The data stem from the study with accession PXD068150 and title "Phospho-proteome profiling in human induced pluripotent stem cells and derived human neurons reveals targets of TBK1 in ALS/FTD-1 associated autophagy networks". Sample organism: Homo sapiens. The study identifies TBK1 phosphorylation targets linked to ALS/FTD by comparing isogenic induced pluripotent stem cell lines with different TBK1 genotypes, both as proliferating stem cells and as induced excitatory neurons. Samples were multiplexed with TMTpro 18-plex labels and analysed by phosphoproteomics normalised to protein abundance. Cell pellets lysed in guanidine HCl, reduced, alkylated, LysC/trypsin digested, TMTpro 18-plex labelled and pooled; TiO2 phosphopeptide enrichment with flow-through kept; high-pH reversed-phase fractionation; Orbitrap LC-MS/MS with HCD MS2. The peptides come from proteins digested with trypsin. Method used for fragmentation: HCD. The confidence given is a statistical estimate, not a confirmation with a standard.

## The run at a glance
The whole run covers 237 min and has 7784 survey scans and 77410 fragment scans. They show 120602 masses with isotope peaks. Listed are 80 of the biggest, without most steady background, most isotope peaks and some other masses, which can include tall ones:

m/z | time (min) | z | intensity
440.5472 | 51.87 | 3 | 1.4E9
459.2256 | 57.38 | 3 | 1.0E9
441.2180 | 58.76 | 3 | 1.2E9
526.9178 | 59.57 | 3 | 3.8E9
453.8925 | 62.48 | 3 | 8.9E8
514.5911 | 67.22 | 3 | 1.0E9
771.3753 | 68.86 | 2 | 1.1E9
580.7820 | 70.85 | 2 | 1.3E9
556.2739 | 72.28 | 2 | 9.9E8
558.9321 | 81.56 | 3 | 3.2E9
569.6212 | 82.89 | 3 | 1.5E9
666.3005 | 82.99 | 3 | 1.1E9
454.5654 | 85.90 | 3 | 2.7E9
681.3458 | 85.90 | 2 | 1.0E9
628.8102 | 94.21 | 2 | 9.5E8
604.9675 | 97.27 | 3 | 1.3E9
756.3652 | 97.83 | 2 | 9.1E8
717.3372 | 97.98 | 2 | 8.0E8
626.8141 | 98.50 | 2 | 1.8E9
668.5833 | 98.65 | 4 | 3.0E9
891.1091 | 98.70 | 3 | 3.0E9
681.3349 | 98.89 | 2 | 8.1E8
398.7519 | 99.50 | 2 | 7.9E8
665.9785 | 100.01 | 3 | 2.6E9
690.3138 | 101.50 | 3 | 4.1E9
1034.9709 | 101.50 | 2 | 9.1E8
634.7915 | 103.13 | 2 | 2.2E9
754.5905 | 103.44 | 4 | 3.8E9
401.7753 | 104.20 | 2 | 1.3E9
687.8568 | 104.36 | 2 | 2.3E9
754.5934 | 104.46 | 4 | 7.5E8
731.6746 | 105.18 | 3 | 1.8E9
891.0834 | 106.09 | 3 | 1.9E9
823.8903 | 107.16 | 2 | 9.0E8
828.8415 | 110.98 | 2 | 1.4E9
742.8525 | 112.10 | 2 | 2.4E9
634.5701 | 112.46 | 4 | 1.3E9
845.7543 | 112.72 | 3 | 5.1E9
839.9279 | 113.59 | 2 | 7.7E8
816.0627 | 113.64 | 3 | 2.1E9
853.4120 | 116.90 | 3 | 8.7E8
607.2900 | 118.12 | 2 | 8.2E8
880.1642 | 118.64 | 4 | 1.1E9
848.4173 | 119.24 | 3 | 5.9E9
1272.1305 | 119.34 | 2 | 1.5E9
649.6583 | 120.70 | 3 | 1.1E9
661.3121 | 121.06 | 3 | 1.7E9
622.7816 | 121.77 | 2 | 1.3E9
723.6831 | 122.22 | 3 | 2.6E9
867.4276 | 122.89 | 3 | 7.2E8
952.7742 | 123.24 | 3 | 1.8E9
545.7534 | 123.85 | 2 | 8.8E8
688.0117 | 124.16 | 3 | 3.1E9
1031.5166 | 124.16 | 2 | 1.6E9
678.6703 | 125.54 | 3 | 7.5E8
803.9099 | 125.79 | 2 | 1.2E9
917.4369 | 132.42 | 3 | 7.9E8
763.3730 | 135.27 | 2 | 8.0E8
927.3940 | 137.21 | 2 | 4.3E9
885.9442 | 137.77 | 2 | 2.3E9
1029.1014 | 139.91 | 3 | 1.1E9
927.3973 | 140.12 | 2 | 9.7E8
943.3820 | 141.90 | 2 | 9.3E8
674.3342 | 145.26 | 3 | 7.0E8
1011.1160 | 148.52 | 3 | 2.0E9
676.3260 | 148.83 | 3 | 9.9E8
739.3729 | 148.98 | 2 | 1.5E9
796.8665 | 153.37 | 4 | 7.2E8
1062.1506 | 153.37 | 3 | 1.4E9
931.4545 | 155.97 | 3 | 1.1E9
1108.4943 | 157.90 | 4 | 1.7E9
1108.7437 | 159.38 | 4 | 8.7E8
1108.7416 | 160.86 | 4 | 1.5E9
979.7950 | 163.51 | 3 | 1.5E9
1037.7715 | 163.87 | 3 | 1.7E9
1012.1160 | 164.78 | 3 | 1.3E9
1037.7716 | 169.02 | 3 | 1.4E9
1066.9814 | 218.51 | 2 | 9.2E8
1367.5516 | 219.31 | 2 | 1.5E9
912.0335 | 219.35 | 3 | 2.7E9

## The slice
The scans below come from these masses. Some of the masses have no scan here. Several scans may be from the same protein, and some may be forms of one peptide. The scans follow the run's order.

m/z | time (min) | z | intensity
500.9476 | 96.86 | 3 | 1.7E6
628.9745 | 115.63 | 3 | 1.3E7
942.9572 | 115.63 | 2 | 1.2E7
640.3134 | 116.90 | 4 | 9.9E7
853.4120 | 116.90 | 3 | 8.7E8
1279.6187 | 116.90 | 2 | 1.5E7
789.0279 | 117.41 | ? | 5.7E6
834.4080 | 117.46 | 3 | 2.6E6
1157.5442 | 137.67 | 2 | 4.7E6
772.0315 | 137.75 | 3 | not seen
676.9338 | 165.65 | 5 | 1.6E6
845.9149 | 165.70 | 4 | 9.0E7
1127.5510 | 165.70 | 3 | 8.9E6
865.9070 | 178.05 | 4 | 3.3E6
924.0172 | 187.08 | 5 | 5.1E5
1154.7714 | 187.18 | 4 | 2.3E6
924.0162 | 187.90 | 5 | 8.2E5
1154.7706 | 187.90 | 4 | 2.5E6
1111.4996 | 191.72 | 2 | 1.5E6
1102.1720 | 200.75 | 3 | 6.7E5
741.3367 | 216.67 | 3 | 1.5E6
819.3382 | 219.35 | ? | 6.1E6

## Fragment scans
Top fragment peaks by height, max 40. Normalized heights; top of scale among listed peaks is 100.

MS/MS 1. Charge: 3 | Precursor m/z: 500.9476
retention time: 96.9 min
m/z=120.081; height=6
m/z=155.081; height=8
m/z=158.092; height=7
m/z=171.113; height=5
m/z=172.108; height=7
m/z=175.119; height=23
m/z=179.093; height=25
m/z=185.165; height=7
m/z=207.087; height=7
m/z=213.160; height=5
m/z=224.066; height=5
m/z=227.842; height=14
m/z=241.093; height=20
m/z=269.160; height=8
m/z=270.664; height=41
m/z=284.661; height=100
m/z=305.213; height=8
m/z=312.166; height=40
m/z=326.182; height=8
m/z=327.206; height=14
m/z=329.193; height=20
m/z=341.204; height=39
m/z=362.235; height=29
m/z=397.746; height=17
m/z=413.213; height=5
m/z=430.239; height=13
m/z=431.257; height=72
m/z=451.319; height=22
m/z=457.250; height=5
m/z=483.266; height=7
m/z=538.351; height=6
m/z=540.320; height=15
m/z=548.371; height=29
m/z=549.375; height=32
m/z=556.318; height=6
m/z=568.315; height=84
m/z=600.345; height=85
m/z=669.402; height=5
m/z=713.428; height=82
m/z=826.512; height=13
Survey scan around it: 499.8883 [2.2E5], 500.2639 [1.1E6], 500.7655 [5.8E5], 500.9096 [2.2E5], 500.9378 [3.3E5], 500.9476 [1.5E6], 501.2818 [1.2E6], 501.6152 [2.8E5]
Identified fragments: no assignments
Possible sequences: unidentified

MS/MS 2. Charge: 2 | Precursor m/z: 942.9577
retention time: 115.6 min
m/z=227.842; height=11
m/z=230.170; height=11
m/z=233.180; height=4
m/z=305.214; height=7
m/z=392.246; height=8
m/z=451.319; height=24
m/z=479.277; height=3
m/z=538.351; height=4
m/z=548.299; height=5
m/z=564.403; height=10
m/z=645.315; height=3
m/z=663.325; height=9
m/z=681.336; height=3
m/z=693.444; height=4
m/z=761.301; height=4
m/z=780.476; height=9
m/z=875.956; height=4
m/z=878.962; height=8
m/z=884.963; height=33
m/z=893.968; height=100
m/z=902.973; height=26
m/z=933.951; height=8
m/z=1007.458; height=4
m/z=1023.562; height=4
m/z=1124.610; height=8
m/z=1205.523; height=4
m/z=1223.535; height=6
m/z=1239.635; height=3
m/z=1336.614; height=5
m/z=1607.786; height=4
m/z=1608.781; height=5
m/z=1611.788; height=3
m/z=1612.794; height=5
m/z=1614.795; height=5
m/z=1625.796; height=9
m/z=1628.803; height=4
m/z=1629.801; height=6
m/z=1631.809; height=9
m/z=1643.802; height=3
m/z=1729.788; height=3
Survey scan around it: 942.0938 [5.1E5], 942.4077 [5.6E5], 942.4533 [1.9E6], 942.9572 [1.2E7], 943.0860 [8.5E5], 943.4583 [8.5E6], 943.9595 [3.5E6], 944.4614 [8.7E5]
Identified fragments: 451.319 (y1), 564.403 (y2), 693.444 (y3), 780.476 (y4), 1023.562 (y6), 1124.610 (y7), 1239.635 (y8), 392.246 (b1), 479.277 (b2), 761.301 (b4), 548.299 (b3-H3PO4), 663.325 (b4-H3PO4), 1007.458 (b7-H3PO4), 1223.535 (b9-H3PO4), 1336.614 (b10-H3PO4), 893.968 (prec-H3PO4++), 933.951 (prec-H2O++), 305.214 (whole tag)
Possible sequences:
  [TMTpro]-SSS[Phospho]DTNESEIK[TMTpro] | very likely

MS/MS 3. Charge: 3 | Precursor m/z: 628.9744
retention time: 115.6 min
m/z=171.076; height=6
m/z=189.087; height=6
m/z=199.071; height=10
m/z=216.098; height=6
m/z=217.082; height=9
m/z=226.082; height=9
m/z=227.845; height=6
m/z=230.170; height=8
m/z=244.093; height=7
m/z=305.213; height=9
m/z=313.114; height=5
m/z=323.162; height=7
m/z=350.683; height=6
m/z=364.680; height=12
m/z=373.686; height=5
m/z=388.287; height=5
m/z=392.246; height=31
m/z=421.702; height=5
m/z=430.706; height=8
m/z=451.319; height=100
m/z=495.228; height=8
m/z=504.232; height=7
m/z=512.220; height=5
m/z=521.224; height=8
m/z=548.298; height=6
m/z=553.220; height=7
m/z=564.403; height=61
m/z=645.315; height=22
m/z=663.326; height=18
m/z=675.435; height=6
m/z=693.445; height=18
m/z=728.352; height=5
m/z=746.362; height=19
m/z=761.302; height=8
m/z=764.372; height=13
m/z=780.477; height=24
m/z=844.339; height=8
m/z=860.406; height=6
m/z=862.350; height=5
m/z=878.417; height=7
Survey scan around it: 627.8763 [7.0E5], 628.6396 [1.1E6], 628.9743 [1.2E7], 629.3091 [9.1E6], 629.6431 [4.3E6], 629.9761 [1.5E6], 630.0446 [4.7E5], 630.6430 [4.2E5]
Identified fragments: 451.319 (y1), 564.403 (y2), 693.445 (y3), 780.477 (y4), 392.246 (b1), 761.302 (b4), 862.350 (b5), 675.435 (y3-H2O), 548.298 (b3-H3PO4), 663.326 (b4-H3PO4), 764.372 (b5-H3PO4), 844.339 (b5-H2O), 878.417 (b6-H3PO4), 189.087 (int. DT-CO), 199.071 (int. DT-H2O), 216.098 (int. TN), 217.082 (int. DT), 226.082 (int. NE-H2O), 244.093 (int. NE), 305.213 (whole tag)
Possible sequences:
  [TMTpro]-SS[Phospho]SDTNESEIK[TMTpro] | toss-up
  [TMTpro]-SSS[Phospho]DTNESEIK[TMTpro] | toss-up

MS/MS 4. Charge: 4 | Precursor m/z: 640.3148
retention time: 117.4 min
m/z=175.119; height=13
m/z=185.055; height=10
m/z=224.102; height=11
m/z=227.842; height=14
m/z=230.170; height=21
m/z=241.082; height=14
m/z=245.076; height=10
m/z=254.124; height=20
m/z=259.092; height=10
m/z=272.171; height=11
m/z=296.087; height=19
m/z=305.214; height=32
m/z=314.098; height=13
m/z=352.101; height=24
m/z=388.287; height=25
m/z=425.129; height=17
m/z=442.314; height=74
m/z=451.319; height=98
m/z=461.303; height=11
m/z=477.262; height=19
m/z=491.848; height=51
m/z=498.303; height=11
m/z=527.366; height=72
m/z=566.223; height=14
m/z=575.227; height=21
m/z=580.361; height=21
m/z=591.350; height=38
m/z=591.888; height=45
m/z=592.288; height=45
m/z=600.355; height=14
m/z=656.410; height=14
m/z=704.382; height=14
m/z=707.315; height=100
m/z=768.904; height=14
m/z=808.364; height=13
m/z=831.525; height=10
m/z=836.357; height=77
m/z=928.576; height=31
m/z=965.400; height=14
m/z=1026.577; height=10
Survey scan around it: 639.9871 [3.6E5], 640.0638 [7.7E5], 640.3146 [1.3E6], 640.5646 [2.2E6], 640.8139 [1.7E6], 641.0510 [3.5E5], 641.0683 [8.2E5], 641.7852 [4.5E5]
Identified fragments: 451.319 (y1), 442.314 (y2++), 491.848 (y3++), 527.366 (y4++), 591.888 (y5++), 656.410 (y6++), 477.262 (b2), 592.288 (b3), 707.315 (b4), 836.357 (b5), 965.400 (b6), 808.364 (a5), 241.082 (int. EE-H2O), 245.076 (int. DE), 259.092 (int. EE), 305.214 (whole tag)
Possible sequences:
  [TMTpro]-GDDDEES[Phospho]DEEAVK[TMTpro]K[TMTpro] | near certain

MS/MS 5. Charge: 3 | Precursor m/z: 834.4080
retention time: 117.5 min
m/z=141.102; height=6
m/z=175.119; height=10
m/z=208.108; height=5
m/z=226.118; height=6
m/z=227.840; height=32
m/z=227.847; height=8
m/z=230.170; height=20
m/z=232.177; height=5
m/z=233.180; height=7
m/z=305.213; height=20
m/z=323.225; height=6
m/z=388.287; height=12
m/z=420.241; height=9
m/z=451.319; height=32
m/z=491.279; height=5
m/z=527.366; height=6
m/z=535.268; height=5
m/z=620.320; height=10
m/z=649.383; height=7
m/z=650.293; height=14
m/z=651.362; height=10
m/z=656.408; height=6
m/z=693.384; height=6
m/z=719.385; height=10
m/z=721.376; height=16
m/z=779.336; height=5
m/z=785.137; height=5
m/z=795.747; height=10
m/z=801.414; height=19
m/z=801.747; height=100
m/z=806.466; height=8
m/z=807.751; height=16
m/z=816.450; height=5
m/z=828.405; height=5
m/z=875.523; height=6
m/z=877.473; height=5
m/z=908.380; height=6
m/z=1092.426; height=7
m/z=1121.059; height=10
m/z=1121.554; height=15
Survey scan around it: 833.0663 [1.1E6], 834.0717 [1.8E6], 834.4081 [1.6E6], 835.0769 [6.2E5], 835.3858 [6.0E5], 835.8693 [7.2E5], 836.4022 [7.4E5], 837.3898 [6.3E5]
Compared with scan 4, the neutral mass is about 57.03 Da lighter. The peaks in common include scan 4's y1, y4++ and y6++. Shifted by that mass: scan 4's b2 to 420.241 (b1 here), b3 to 535.268 (b2 here), b4 to 650.293 (b3 here), b5 to 779.336 (b4 here), b6 to 908.380 (b5 here).
Identified fragments: 451.319 (y1), 527.366 (y4++), 656.408 (y6++), 420.241 (b1), 535.268 (b2), 650.293 (b3), 779.336 (b4), 908.380 (b5), 877.473 (y10-H3PO4++), 1092.426 (b7-H3PO4), 801.747 (prec-H3PO4+++), 828.405 (prec-H2O+++), 305.213 (whole tag)
Possible sequences:
  [TMTpro]-DDDEES[Phospho]DEEAVK[TMTpro]K[TMTpro] | near certain

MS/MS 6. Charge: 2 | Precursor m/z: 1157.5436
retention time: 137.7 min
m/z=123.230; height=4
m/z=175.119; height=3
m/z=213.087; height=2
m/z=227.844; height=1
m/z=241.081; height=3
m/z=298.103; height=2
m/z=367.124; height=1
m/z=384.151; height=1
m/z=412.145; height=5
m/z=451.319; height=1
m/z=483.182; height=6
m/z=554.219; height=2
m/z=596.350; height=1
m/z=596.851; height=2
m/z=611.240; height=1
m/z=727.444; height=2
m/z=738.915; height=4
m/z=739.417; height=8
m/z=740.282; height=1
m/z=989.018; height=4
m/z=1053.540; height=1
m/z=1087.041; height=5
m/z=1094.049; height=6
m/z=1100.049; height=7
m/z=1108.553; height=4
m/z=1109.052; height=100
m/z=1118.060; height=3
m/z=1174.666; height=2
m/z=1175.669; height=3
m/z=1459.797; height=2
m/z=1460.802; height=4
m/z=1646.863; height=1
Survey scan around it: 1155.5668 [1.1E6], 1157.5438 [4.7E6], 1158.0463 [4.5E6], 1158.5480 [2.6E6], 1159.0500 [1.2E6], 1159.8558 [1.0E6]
Identified fragments: 175.119 (y1), 727.444 (y7), 596.350 (y12++), 738.915 (y15++), 1174.666 (y12-NH3), 1459.797 (y15-NH3), 241.081 (b2-H3PO4), 298.103 (b3-H3PO4), 412.145 (b4-H3PO4), 483.182 (b5-H3PO4), 554.219 (b6-H3PO4), 611.240 (b7-H3PO4), 740.282 (b8-H3PO4), 1108.553 (prec-H3PO4++), 596.851 (y12++ isotope), 1175.669 (y12-NH3 isotope)
Possible sequences:
  [Acetyl]-S[Phospho]EGNAAGEPSTPGGPRPLLTGAR | very likely

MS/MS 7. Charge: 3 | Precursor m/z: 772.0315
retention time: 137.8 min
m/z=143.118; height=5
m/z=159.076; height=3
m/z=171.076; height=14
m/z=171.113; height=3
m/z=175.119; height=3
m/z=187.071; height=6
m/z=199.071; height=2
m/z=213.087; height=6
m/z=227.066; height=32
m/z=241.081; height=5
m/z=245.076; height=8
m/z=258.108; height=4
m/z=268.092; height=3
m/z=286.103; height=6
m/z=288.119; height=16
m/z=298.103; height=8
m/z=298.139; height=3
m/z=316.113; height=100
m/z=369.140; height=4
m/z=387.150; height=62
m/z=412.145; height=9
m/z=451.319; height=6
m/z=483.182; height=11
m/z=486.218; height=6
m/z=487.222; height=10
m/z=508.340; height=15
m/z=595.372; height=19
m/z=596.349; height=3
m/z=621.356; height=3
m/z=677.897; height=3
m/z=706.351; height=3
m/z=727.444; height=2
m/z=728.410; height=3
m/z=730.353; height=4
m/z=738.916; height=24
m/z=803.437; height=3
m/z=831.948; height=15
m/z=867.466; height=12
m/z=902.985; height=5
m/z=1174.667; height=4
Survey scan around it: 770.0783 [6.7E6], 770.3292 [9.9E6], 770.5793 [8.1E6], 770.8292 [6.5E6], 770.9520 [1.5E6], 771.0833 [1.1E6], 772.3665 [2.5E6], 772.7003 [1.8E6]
Same neutral mass as scan 6, in a different charge state and at about the same time. Shared peaks include that scan's y1, y7, y12++ and y15++.
Identified fragments: 175.119 (y1), 727.444 (y7), 596.349 (y12++), 738.916 (y15++), 803.437 (y16++), 831.948 (y17++), 867.466 (y18++), 902.985 (y19++), 1174.667 (y12-NH3), 241.081 (b2-H3PO4), 298.103 (b3-H3PO4), 412.145 (b4-H3PO4), 483.182 (b5-H3PO4), 258.108 (int. AGE)
Possible sequences:
  [Acetyl]-S[Phospho]EGNAAGEPSTPGGPRPLLTGAR | very likely

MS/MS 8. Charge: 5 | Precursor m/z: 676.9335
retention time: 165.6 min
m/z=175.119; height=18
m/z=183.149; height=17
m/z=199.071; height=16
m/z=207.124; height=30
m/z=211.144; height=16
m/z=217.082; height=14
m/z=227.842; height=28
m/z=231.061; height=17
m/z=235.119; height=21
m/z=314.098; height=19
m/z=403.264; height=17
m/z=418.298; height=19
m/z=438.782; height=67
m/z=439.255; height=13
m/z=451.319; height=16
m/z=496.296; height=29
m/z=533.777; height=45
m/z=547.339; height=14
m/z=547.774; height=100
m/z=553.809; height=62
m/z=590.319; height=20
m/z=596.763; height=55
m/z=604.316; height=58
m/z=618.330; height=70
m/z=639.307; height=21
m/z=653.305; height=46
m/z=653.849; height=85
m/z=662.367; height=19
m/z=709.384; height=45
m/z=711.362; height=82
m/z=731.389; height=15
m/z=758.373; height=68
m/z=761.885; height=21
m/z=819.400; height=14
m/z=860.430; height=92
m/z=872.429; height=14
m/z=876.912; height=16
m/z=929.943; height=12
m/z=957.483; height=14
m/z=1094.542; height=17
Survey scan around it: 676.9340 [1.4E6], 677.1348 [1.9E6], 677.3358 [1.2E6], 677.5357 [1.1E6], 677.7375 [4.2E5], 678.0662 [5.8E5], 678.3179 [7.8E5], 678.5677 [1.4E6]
Identified fragments: 175.119 (y1), 403.264 (y4++), 438.782 (y5++), 496.296 (y6++), 553.809 (y7++), 618.330 (y8++), 653.849 (y9++), 711.362 (y10++), 761.885 (y11++), 819.400 (y12++), 876.912 (y13++), 418.298 (b1), 547.339 (b2), 662.367 (b3), 596.763 (b7++), 653.305 (b8++), 758.373 (b10++), 872.429 (b12++), 929.943 (b13++), 731.389 (b4-H3PO4), 860.430 (b5-H3PO4), 957.483 (b6-H3PO4), 1094.542 (b7-H3PO4), 547.774 (b7-H3PO4++), 604.316 (b8-H3PO4++), 709.384 (b10-H3PO4++), 183.149 (int. IP-CO), 199.071 (int. DT-H2O), 207.124 (int. PH-CO), 211.144 (int. IP), 217.082 (int. DT), 231.061 (int. DD), 235.119 (int. PH), 439.255 (int. PLID)
Possible sequences:
  [TMTpro]-IEDS[Phospho]EPHIPLIDDTDAEDDAPTK[TMTpro]R | near certain

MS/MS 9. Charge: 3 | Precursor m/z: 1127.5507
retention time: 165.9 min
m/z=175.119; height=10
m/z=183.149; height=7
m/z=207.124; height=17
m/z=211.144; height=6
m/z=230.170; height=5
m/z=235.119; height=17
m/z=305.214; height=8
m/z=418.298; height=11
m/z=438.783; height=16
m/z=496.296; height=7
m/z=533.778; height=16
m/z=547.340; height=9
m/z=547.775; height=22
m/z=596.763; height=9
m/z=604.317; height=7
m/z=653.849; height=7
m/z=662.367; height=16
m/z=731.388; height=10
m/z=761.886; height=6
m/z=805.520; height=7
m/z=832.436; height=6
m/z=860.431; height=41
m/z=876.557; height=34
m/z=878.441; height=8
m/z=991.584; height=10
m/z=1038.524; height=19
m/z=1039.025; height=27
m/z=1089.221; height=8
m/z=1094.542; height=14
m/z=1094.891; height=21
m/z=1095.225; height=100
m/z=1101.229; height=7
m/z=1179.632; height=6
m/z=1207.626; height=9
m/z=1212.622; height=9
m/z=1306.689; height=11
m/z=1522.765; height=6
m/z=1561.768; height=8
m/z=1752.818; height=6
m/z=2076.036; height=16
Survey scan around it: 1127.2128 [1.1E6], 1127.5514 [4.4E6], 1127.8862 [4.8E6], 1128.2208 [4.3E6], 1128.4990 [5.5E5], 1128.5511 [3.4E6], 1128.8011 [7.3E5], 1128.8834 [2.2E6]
The same neutral mass as scan 8, in a different charge state and at about the same time. Recurring here: scan 8's b2, b3, b7++, y1, y5++, y6++, y9++ and y11++.
Identified fragments: 175.119 (y1), 805.520 (y4), 876.557 (y5), 438.783 (y5++), 991.584 (y6), 496.296 (y6++), 1306.689 (y9), 653.849 (y9++), 1522.765 (y11), 761.886 (y11++), 1752.818 (y13), 2076.036 (y16), 1038.524 (y16++), 418.298 (b1), 547.340 (b2), 662.367 (b3), 596.763 (b7++), 731.388 (b4-H3PO4), 860.431 (b5-H3PO4), 1094.542 (b7-H3PO4), 547.775 (b7-H3PO4++), 1207.626 (b8-H3PO4), 604.317 (b8-H3PO4++), 1094.891 (prec-H3PO4+++), 183.149 (int. IP-CO), 207.124 (int. PH-CO), 211.144 (int. IP), 235.119 (int. PH), 305.214 (whole tag), 1039.025 (y16++ isotope)
Possible sequences:
  [TMTpro]-IEDS[Phospho]EPHIPLIDDTDAEDDAPTK[TMTpro]R | near certain

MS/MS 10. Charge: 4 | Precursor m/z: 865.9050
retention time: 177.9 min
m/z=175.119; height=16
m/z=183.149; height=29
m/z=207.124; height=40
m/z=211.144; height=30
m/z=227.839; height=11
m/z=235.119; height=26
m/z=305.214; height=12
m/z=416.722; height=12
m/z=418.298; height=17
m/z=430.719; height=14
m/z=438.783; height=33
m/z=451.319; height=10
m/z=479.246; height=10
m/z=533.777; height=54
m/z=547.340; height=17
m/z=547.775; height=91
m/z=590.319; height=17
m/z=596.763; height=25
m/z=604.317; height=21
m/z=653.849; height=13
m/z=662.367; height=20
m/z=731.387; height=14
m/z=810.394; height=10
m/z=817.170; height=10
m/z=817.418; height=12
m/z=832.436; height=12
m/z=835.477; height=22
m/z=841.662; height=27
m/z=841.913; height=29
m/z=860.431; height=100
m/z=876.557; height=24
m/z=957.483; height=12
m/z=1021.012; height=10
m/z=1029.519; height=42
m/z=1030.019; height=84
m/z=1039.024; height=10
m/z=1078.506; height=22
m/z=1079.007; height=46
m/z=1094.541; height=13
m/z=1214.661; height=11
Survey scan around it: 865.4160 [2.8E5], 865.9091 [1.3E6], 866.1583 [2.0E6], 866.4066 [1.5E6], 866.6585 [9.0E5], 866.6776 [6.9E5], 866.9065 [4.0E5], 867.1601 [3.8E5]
Against scan 8, this peptide measures about 79.96 Da heavier. Shared peaks include scan 8's b1, b2, b3, b7++, y1, y5++ and y9++.
Identified fragments: 175.119 (y1), 876.557 (y5), 438.783 (y5++), 653.849 (y9++), 1078.506 (y16++), 418.298 (b1), 547.340 (b2), 662.367 (b3), 596.763 (b7++), 810.394 (y12-H3PO4++), 1029.519 (y16-H3PO4++), 731.387 (b4-H3PO4), 860.431 (b5-H3PO4), 957.483 (b6-H3PO4), 1094.541 (b7-H3PO4), 547.775 (b7-H3PO4++), 604.317 (b8-H3PO4++), 183.149 (int. IP-CO), 207.124 (int. PH-CO), 211.144 (int. IP), 235.119 (int. PH), 305.214 (whole tag), 1030.019 (y16-H3PO4++ isotope), 1079.007 (y16++ isotope)
Possible sequences:
  [TMTpro]-IEDS[Phospho]EPHIPLIDDT[Phospho]DAEDDAPTK[TMTpro]R | near certain

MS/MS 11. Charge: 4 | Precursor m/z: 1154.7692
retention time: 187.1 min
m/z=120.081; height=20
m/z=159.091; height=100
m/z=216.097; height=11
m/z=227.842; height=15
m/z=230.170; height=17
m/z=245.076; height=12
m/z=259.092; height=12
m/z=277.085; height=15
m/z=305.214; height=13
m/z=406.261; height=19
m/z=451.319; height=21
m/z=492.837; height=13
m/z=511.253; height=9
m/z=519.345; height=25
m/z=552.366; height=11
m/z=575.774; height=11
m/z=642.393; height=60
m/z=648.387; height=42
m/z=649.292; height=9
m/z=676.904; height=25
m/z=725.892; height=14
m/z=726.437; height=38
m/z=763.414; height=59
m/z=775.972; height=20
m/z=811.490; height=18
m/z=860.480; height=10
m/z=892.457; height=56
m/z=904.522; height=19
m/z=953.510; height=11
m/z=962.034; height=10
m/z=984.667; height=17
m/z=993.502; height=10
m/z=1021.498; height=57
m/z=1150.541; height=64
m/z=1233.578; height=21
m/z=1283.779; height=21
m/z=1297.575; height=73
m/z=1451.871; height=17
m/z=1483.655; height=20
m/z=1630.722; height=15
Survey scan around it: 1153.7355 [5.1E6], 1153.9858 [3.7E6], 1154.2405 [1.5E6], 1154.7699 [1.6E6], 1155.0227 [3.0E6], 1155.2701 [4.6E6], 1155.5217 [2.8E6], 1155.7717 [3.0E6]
Identified fragments: 451.319 (y1), 552.366 (y2), 984.667 (y3), 492.837 (y3++), 1283.779 (y6), 642.393 (y6++), 725.892 (y7++), 860.480 (y10++), 953.510 (y12++), 406.261 (b1), 519.345 (b2), 648.387 (b3), 763.414 (b4), 892.457 (b5), 1021.498 (b6), 1150.541 (b7), 1297.575 (b8), 1483.655 (b9), 1630.722 (b10), 676.904 (y7-H3PO4++), 1451.871 (y8-H3PO4), 726.437 (y8-H3PO4++), 775.972 (y9-H3PO4++), 811.490 (y10-H3PO4++), 904.522 (y12-H3PO4++), 962.034 (y13-H3PO4++), 1233.578 (b8-CH4SO), 993.502 (a6), 216.097 (int. NT), 245.076 (int. ED), 259.092 (int. EE), 277.085 (int. EM[Oxidation]), 120.081 (imm F), 159.091 (imm W), 305.214 (whole tag)
Possible sequences:
  [TMTpro]-TLEDEEEM[Oxidation]WFNTDEDDM[Oxidation]EDGEAVVS[Phospho]PSDK[TMTpro]TK[TMTpro] | near certain

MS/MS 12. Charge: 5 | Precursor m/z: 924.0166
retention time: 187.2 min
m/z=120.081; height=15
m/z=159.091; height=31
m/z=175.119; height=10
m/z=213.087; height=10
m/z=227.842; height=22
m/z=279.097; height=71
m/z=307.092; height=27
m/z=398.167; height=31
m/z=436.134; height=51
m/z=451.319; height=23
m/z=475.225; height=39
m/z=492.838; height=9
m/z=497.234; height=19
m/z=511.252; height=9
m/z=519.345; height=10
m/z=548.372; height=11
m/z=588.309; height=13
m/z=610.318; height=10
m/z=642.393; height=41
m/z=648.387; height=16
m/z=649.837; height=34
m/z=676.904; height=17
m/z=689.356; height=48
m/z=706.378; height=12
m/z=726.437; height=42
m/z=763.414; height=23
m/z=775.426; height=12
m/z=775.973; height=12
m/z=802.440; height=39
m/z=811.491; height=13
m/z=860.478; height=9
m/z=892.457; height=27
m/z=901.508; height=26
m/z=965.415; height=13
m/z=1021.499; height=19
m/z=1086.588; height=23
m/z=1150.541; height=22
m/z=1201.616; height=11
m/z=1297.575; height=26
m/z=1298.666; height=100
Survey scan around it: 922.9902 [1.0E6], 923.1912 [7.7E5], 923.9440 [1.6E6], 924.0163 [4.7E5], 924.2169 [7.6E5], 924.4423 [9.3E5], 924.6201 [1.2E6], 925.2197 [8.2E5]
The same neutral mass as scan 11, in a different charge state and at about the same time. Shared peaks include that scan's b5, b6, b7, b8, y1, y3++, y6++ and y10++.
Identified fragments: 451.319 (y1), 492.838 (y3++), 642.393 (y6++), 775.426 (y8++), 860.478 (y10++), 519.345 (b2), 648.387 (b3), 763.414 (b4), 892.457 (b5), 1021.499 (b6), 1150.541 (b7), 1297.575 (b8), 676.904 (y7-H3PO4++), 726.437 (y8-H3PO4++), 775.973 (y9-H3PO4++), 811.491 (y10-H3PO4++), 120.081 (imm F), 159.091 (imm W)
Possible sequences:
  [TMTpro]-TLEDEEEM[Oxidation]WFNTDEDDM[Oxidation]EDGEAVVS[Phospho]PSDK[TMTpro]TK[TMTpro] | very likely

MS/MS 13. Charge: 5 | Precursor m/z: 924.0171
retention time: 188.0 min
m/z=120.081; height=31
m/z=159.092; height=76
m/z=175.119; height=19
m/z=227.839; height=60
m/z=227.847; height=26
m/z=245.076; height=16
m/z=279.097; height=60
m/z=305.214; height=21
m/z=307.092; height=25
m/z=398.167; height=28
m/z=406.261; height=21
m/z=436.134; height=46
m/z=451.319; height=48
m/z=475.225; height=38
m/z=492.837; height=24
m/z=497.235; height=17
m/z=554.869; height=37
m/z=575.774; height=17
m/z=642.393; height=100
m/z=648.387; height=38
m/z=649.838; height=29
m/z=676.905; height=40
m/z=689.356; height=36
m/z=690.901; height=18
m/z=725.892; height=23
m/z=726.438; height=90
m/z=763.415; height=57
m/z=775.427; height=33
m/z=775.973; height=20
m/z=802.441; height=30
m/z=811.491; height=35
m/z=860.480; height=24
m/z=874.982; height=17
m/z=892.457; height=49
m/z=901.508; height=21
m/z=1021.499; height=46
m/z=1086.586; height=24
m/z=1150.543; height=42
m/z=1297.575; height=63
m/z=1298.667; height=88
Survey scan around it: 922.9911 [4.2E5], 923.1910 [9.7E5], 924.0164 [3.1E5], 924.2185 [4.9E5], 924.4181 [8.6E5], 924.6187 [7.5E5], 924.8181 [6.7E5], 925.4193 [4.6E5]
Same neutral mass as scan 11, in a different charge state. Shared peaks include that scan's b6, b7, b8, y1, y3++, y6++, y7++ and y10++.
Identified fragments: 451.319 (y1), 492.837 (y3++), 642.393 (y6++), 725.892 (y7++), 775.427 (y8++), 860.480 (y10++), 406.261 (b1), 648.387 (b3), 763.415 (b4), 892.457 (b5), 1021.499 (b6), 1150.543 (b7), 1297.575 (b8), 676.905 (y7-H3PO4++), 726.438 (y8-H3PO4++), 775.973 (y9-H3PO4++), 811.491 (y10-H3PO4++), 245.076 (int. ED), 120.081 (imm F), 159.092 (imm W), 305.214 (whole tag)
Possible sequences:
  [TMTpro]-TLEDEEEM[Oxidation]WFNTDEDDM[Oxidation]EDGEAVVS[Phospho]PSDK[TMTpro]TK[TMTpro] | very likely

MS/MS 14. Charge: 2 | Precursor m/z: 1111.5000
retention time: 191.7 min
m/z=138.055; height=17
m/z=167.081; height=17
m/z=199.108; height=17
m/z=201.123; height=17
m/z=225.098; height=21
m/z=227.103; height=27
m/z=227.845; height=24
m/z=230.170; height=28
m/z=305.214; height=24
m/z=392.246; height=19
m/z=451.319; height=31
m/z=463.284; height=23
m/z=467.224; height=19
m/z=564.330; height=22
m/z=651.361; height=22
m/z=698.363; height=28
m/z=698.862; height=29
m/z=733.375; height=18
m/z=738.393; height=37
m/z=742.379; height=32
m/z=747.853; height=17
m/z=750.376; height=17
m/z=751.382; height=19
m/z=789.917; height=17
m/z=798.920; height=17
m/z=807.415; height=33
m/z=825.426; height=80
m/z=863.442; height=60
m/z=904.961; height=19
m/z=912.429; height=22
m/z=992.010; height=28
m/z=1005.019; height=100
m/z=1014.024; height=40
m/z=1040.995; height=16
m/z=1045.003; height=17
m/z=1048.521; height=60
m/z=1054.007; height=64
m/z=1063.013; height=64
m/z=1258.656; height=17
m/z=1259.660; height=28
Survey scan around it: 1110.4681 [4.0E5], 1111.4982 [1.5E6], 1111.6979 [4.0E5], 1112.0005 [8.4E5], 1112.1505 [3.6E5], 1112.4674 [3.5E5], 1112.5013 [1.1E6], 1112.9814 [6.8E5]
Identified fragments: 392.246 (b1), 463.284 (b2), 564.330 (b3), 651.361 (b4), 738.393 (b5), 825.426 (b6), 201.123 (y2-H3PO4), 807.415 (b6-H2O), 1048.521 (b9-H3PO4), 1258.656 (b11-H3PO4), 698.363 (b12-H3PO4++), 467.224 (int. HSLE), 305.214 (whole tag), 698.862 (b12-H3PO4++ isotope)
Possible sequences:
  [TMTpro]-SATSSSPGS[Phospho]PLHSLETS[Phospho]L | likely
  [TMTpro]-SATSSSPGS[Phospho]PLHSLET[Phospho]SL | long shot
  [TMTpro]-SATSSSPGS[Phospho]PLHS[Phospho]LETSL | long shot

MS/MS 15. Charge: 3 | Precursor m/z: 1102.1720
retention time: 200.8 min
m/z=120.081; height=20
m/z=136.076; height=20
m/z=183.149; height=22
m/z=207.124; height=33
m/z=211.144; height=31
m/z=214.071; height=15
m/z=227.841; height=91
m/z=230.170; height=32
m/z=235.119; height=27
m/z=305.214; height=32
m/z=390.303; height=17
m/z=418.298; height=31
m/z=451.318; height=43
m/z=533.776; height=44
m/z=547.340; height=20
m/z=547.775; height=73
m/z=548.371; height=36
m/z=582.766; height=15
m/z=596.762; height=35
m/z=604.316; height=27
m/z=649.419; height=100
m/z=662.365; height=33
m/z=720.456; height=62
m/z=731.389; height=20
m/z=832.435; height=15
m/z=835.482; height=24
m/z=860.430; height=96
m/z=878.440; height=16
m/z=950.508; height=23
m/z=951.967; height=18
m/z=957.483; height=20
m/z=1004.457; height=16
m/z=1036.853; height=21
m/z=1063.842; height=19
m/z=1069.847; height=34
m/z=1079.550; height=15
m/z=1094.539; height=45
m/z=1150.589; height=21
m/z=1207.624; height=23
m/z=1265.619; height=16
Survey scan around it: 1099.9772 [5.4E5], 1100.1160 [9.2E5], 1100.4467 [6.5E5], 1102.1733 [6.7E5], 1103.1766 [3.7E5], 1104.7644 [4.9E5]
Relative to scan 9, the neutral mass is about 76.14 Da lighter. Recurring here: scan 9's b1, b2, b3 and b7++.
Identified fragments: 451.318 (y1), 649.419 (y3), 720.456 (y4), 835.482 (y5), 950.508 (y6), 1079.550 (y7), 1150.589 (y8), 1265.619 (y9), 418.298 (b1), 547.340 (b2), 662.365 (b3), 596.762 (b7++), 731.389 (b4-H3PO4), 860.430 (b5-H3PO4), 957.483 (b6-H3PO4), 1094.539 (b7-H3PO4), 547.775 (b7-H3PO4++), 1207.624 (b8-H3PO4), 604.316 (b8-H3PO4++), 390.303 (a1), 183.149 (int. IP-CO), 207.124 (int. PH-CO), 211.144 (int. IP), 235.119 (int. PH), 305.214 (whole tag)
Possible sequences:
  [TMTpro]-IEDS[Phospho]EPHIPLIDDT[Phospho]DAEDDAPTK[TMTpro] | near certain

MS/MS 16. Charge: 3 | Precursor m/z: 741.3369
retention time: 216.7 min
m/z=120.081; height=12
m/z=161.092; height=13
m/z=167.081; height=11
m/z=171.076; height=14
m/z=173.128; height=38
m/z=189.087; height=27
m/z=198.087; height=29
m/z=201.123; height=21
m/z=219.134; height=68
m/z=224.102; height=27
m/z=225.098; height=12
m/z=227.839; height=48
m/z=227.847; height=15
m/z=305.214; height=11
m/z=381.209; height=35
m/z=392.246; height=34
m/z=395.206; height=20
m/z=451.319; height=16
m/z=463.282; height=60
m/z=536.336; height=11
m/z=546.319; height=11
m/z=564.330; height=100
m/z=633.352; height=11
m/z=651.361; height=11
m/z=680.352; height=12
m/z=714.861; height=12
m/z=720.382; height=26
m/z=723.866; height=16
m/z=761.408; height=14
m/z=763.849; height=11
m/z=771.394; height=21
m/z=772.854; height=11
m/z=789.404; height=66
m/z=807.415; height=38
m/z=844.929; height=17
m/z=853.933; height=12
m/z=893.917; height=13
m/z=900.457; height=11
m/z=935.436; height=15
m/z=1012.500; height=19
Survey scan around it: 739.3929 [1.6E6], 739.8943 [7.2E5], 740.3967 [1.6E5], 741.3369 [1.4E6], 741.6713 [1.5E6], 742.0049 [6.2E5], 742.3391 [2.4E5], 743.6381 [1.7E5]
Identified fragments: 219.134 (y2), 392.246 (b1), 463.282 (b2), 564.330 (b3), 651.361 (b4), 201.123 (y2-H2O), 546.319 (b3-H2O), 633.352 (b4-H2O), 720.382 (b5-H2O), 807.415 (b6-H3PO4), 536.336 (a3), 161.092 (int. TS-CO), 171.076 (int. TS-H2O), 189.087 (int. TS), 225.098 (int. HS), 305.214 (whole tag)
Possible sequences:
  [TMTpro]-SATSSS[Phospho]PGS[Phospho]PLHSLETSL | long shot
  [TMTpro]-SATSS[Phospho]SPGS[Phospho]PLHSLETSL | long shot
  [TMTpro]-SATSSS[Phospho]PGSPLHS[Phospho]LETSL | long shot
  [TMTpro]-SATSS[Phospho]SPGSPLHS[Phospho]LETSL | long shot

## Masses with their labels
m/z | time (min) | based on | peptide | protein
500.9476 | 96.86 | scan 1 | not assigned | -
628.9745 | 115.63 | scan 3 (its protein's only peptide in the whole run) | [TMTpro]-SS[Phospho]SDTNESEIK[TMTpro] (site uncertain) | RRM2B (rests on one peptide)
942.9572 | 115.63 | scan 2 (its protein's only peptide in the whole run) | [TMTpro]-SSS[Phospho]DTNESEIK[TMTpro] | RRM2B (rests on one peptide)
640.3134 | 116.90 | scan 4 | [TMTpro]-GDDDEES[Phospho]DEEAVK[TMTpro]K[TMTpro] | PRPF3
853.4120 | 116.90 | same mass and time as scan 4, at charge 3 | [TMTpro]-GDDDEES[Phospho]DEEAVK[TMTpro]K[TMTpro] | PRPF3
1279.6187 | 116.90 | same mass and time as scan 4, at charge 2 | [TMTpro]-GDDDEES[Phospho]DEEAVK[TMTpro]K[TMTpro] | PRPF3
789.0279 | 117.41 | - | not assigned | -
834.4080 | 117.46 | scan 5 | [TMTpro]-DDDEES[Phospho]DEEAVK[TMTpro]K[TMTpro] | PRPF3
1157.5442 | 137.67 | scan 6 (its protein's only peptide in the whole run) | [Acetyl]-S[Phospho]EGNAAGEPSTPGGPRPLLTGAR | POLR3D (rests on one peptide)
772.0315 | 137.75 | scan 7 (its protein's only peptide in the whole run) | [Acetyl]-S[Phospho]EGNAAGEPSTPGGPRPLLTGAR | POLR3D (rests on one peptide)
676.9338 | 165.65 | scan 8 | [TMTpro]-IEDS[Phospho]EPHIPLIDDTDAEDDAPTK[TMTpro]R | ATP2B1
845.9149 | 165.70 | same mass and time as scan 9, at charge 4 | [TMTpro]-IEDS[Phospho]EPHIPLIDDTDAEDDAPTK[TMTpro]R | ATP2B1
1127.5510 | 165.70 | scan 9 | [TMTpro]-IEDS[Phospho]EPHIPLIDDTDAEDDAPTK[TMTpro]R | ATP2B1
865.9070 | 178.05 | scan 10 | [TMTpro]-IEDS[Phospho]EPHIPLIDDT[Phospho]DAEDDAPTK[TMTpro]R | ATP2B1
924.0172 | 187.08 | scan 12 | [TMTpro]-TLEDEEEM[Oxidation]WFNTDEDDM[Oxidation]EDGEAVVS[Phospho]PSDK[TMTpro]TK[TMTpro] | PPP4R3A
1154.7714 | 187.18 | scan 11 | [TMTpro]-TLEDEEEM[Oxidation]WFNTDEDDM[Oxidation]EDGEAVVS[Phospho]PSDK[TMTpro]TK[TMTpro] | PPP4R3A
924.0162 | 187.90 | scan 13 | [TMTpro]-TLEDEEEM[Oxidation]WFNTDEDDM[Oxidation]EDGEAVVS[Phospho]PSDK[TMTpro]TK[TMTpro] | PPP4R3A
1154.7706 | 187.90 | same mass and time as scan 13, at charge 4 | [TMTpro]-TLEDEEEM[Oxidation]WFNTDEDDM[Oxidation]EDGEAVVS[Phospho]PSDK[TMTpro]TK[TMTpro] | PPP4R3A
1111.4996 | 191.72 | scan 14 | [TMTpro]-SATSSSPGS[Phospho]PLHSLETS[Phospho]L (site uncertain) | ATP2B1 (or a close relative)
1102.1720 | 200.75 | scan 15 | [TMTpro]-IEDS[Phospho]EPHIPLIDDT[Phospho]DAEDDAPTK[TMTpro] | ATP2B1
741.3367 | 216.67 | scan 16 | [TMTpro]-SATSSS[Phospho]PGS[Phospho]PLHSLETSL (only a guess) | ATP2B1 (or a close relative), if the peptide is right
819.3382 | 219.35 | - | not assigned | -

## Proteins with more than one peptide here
- Scans 4 and 5: 2 peptides of U4/U6 small nuclear ribonucleoprotein Prp3 (PRPF3, O43395). These scans cover residues 613-626 of its 683 residues.
- Scans 8, 9, 10, 14 and 15: 3 peptides of Plasma membrane calcium-transporting ATPase 1 (ATP2B1, P20020). These scans cover residues 1152-1175 and 1203-1220 of its 1220 residues. 1 of the peptides could also come from a close relative. Scan 16 may belong here too.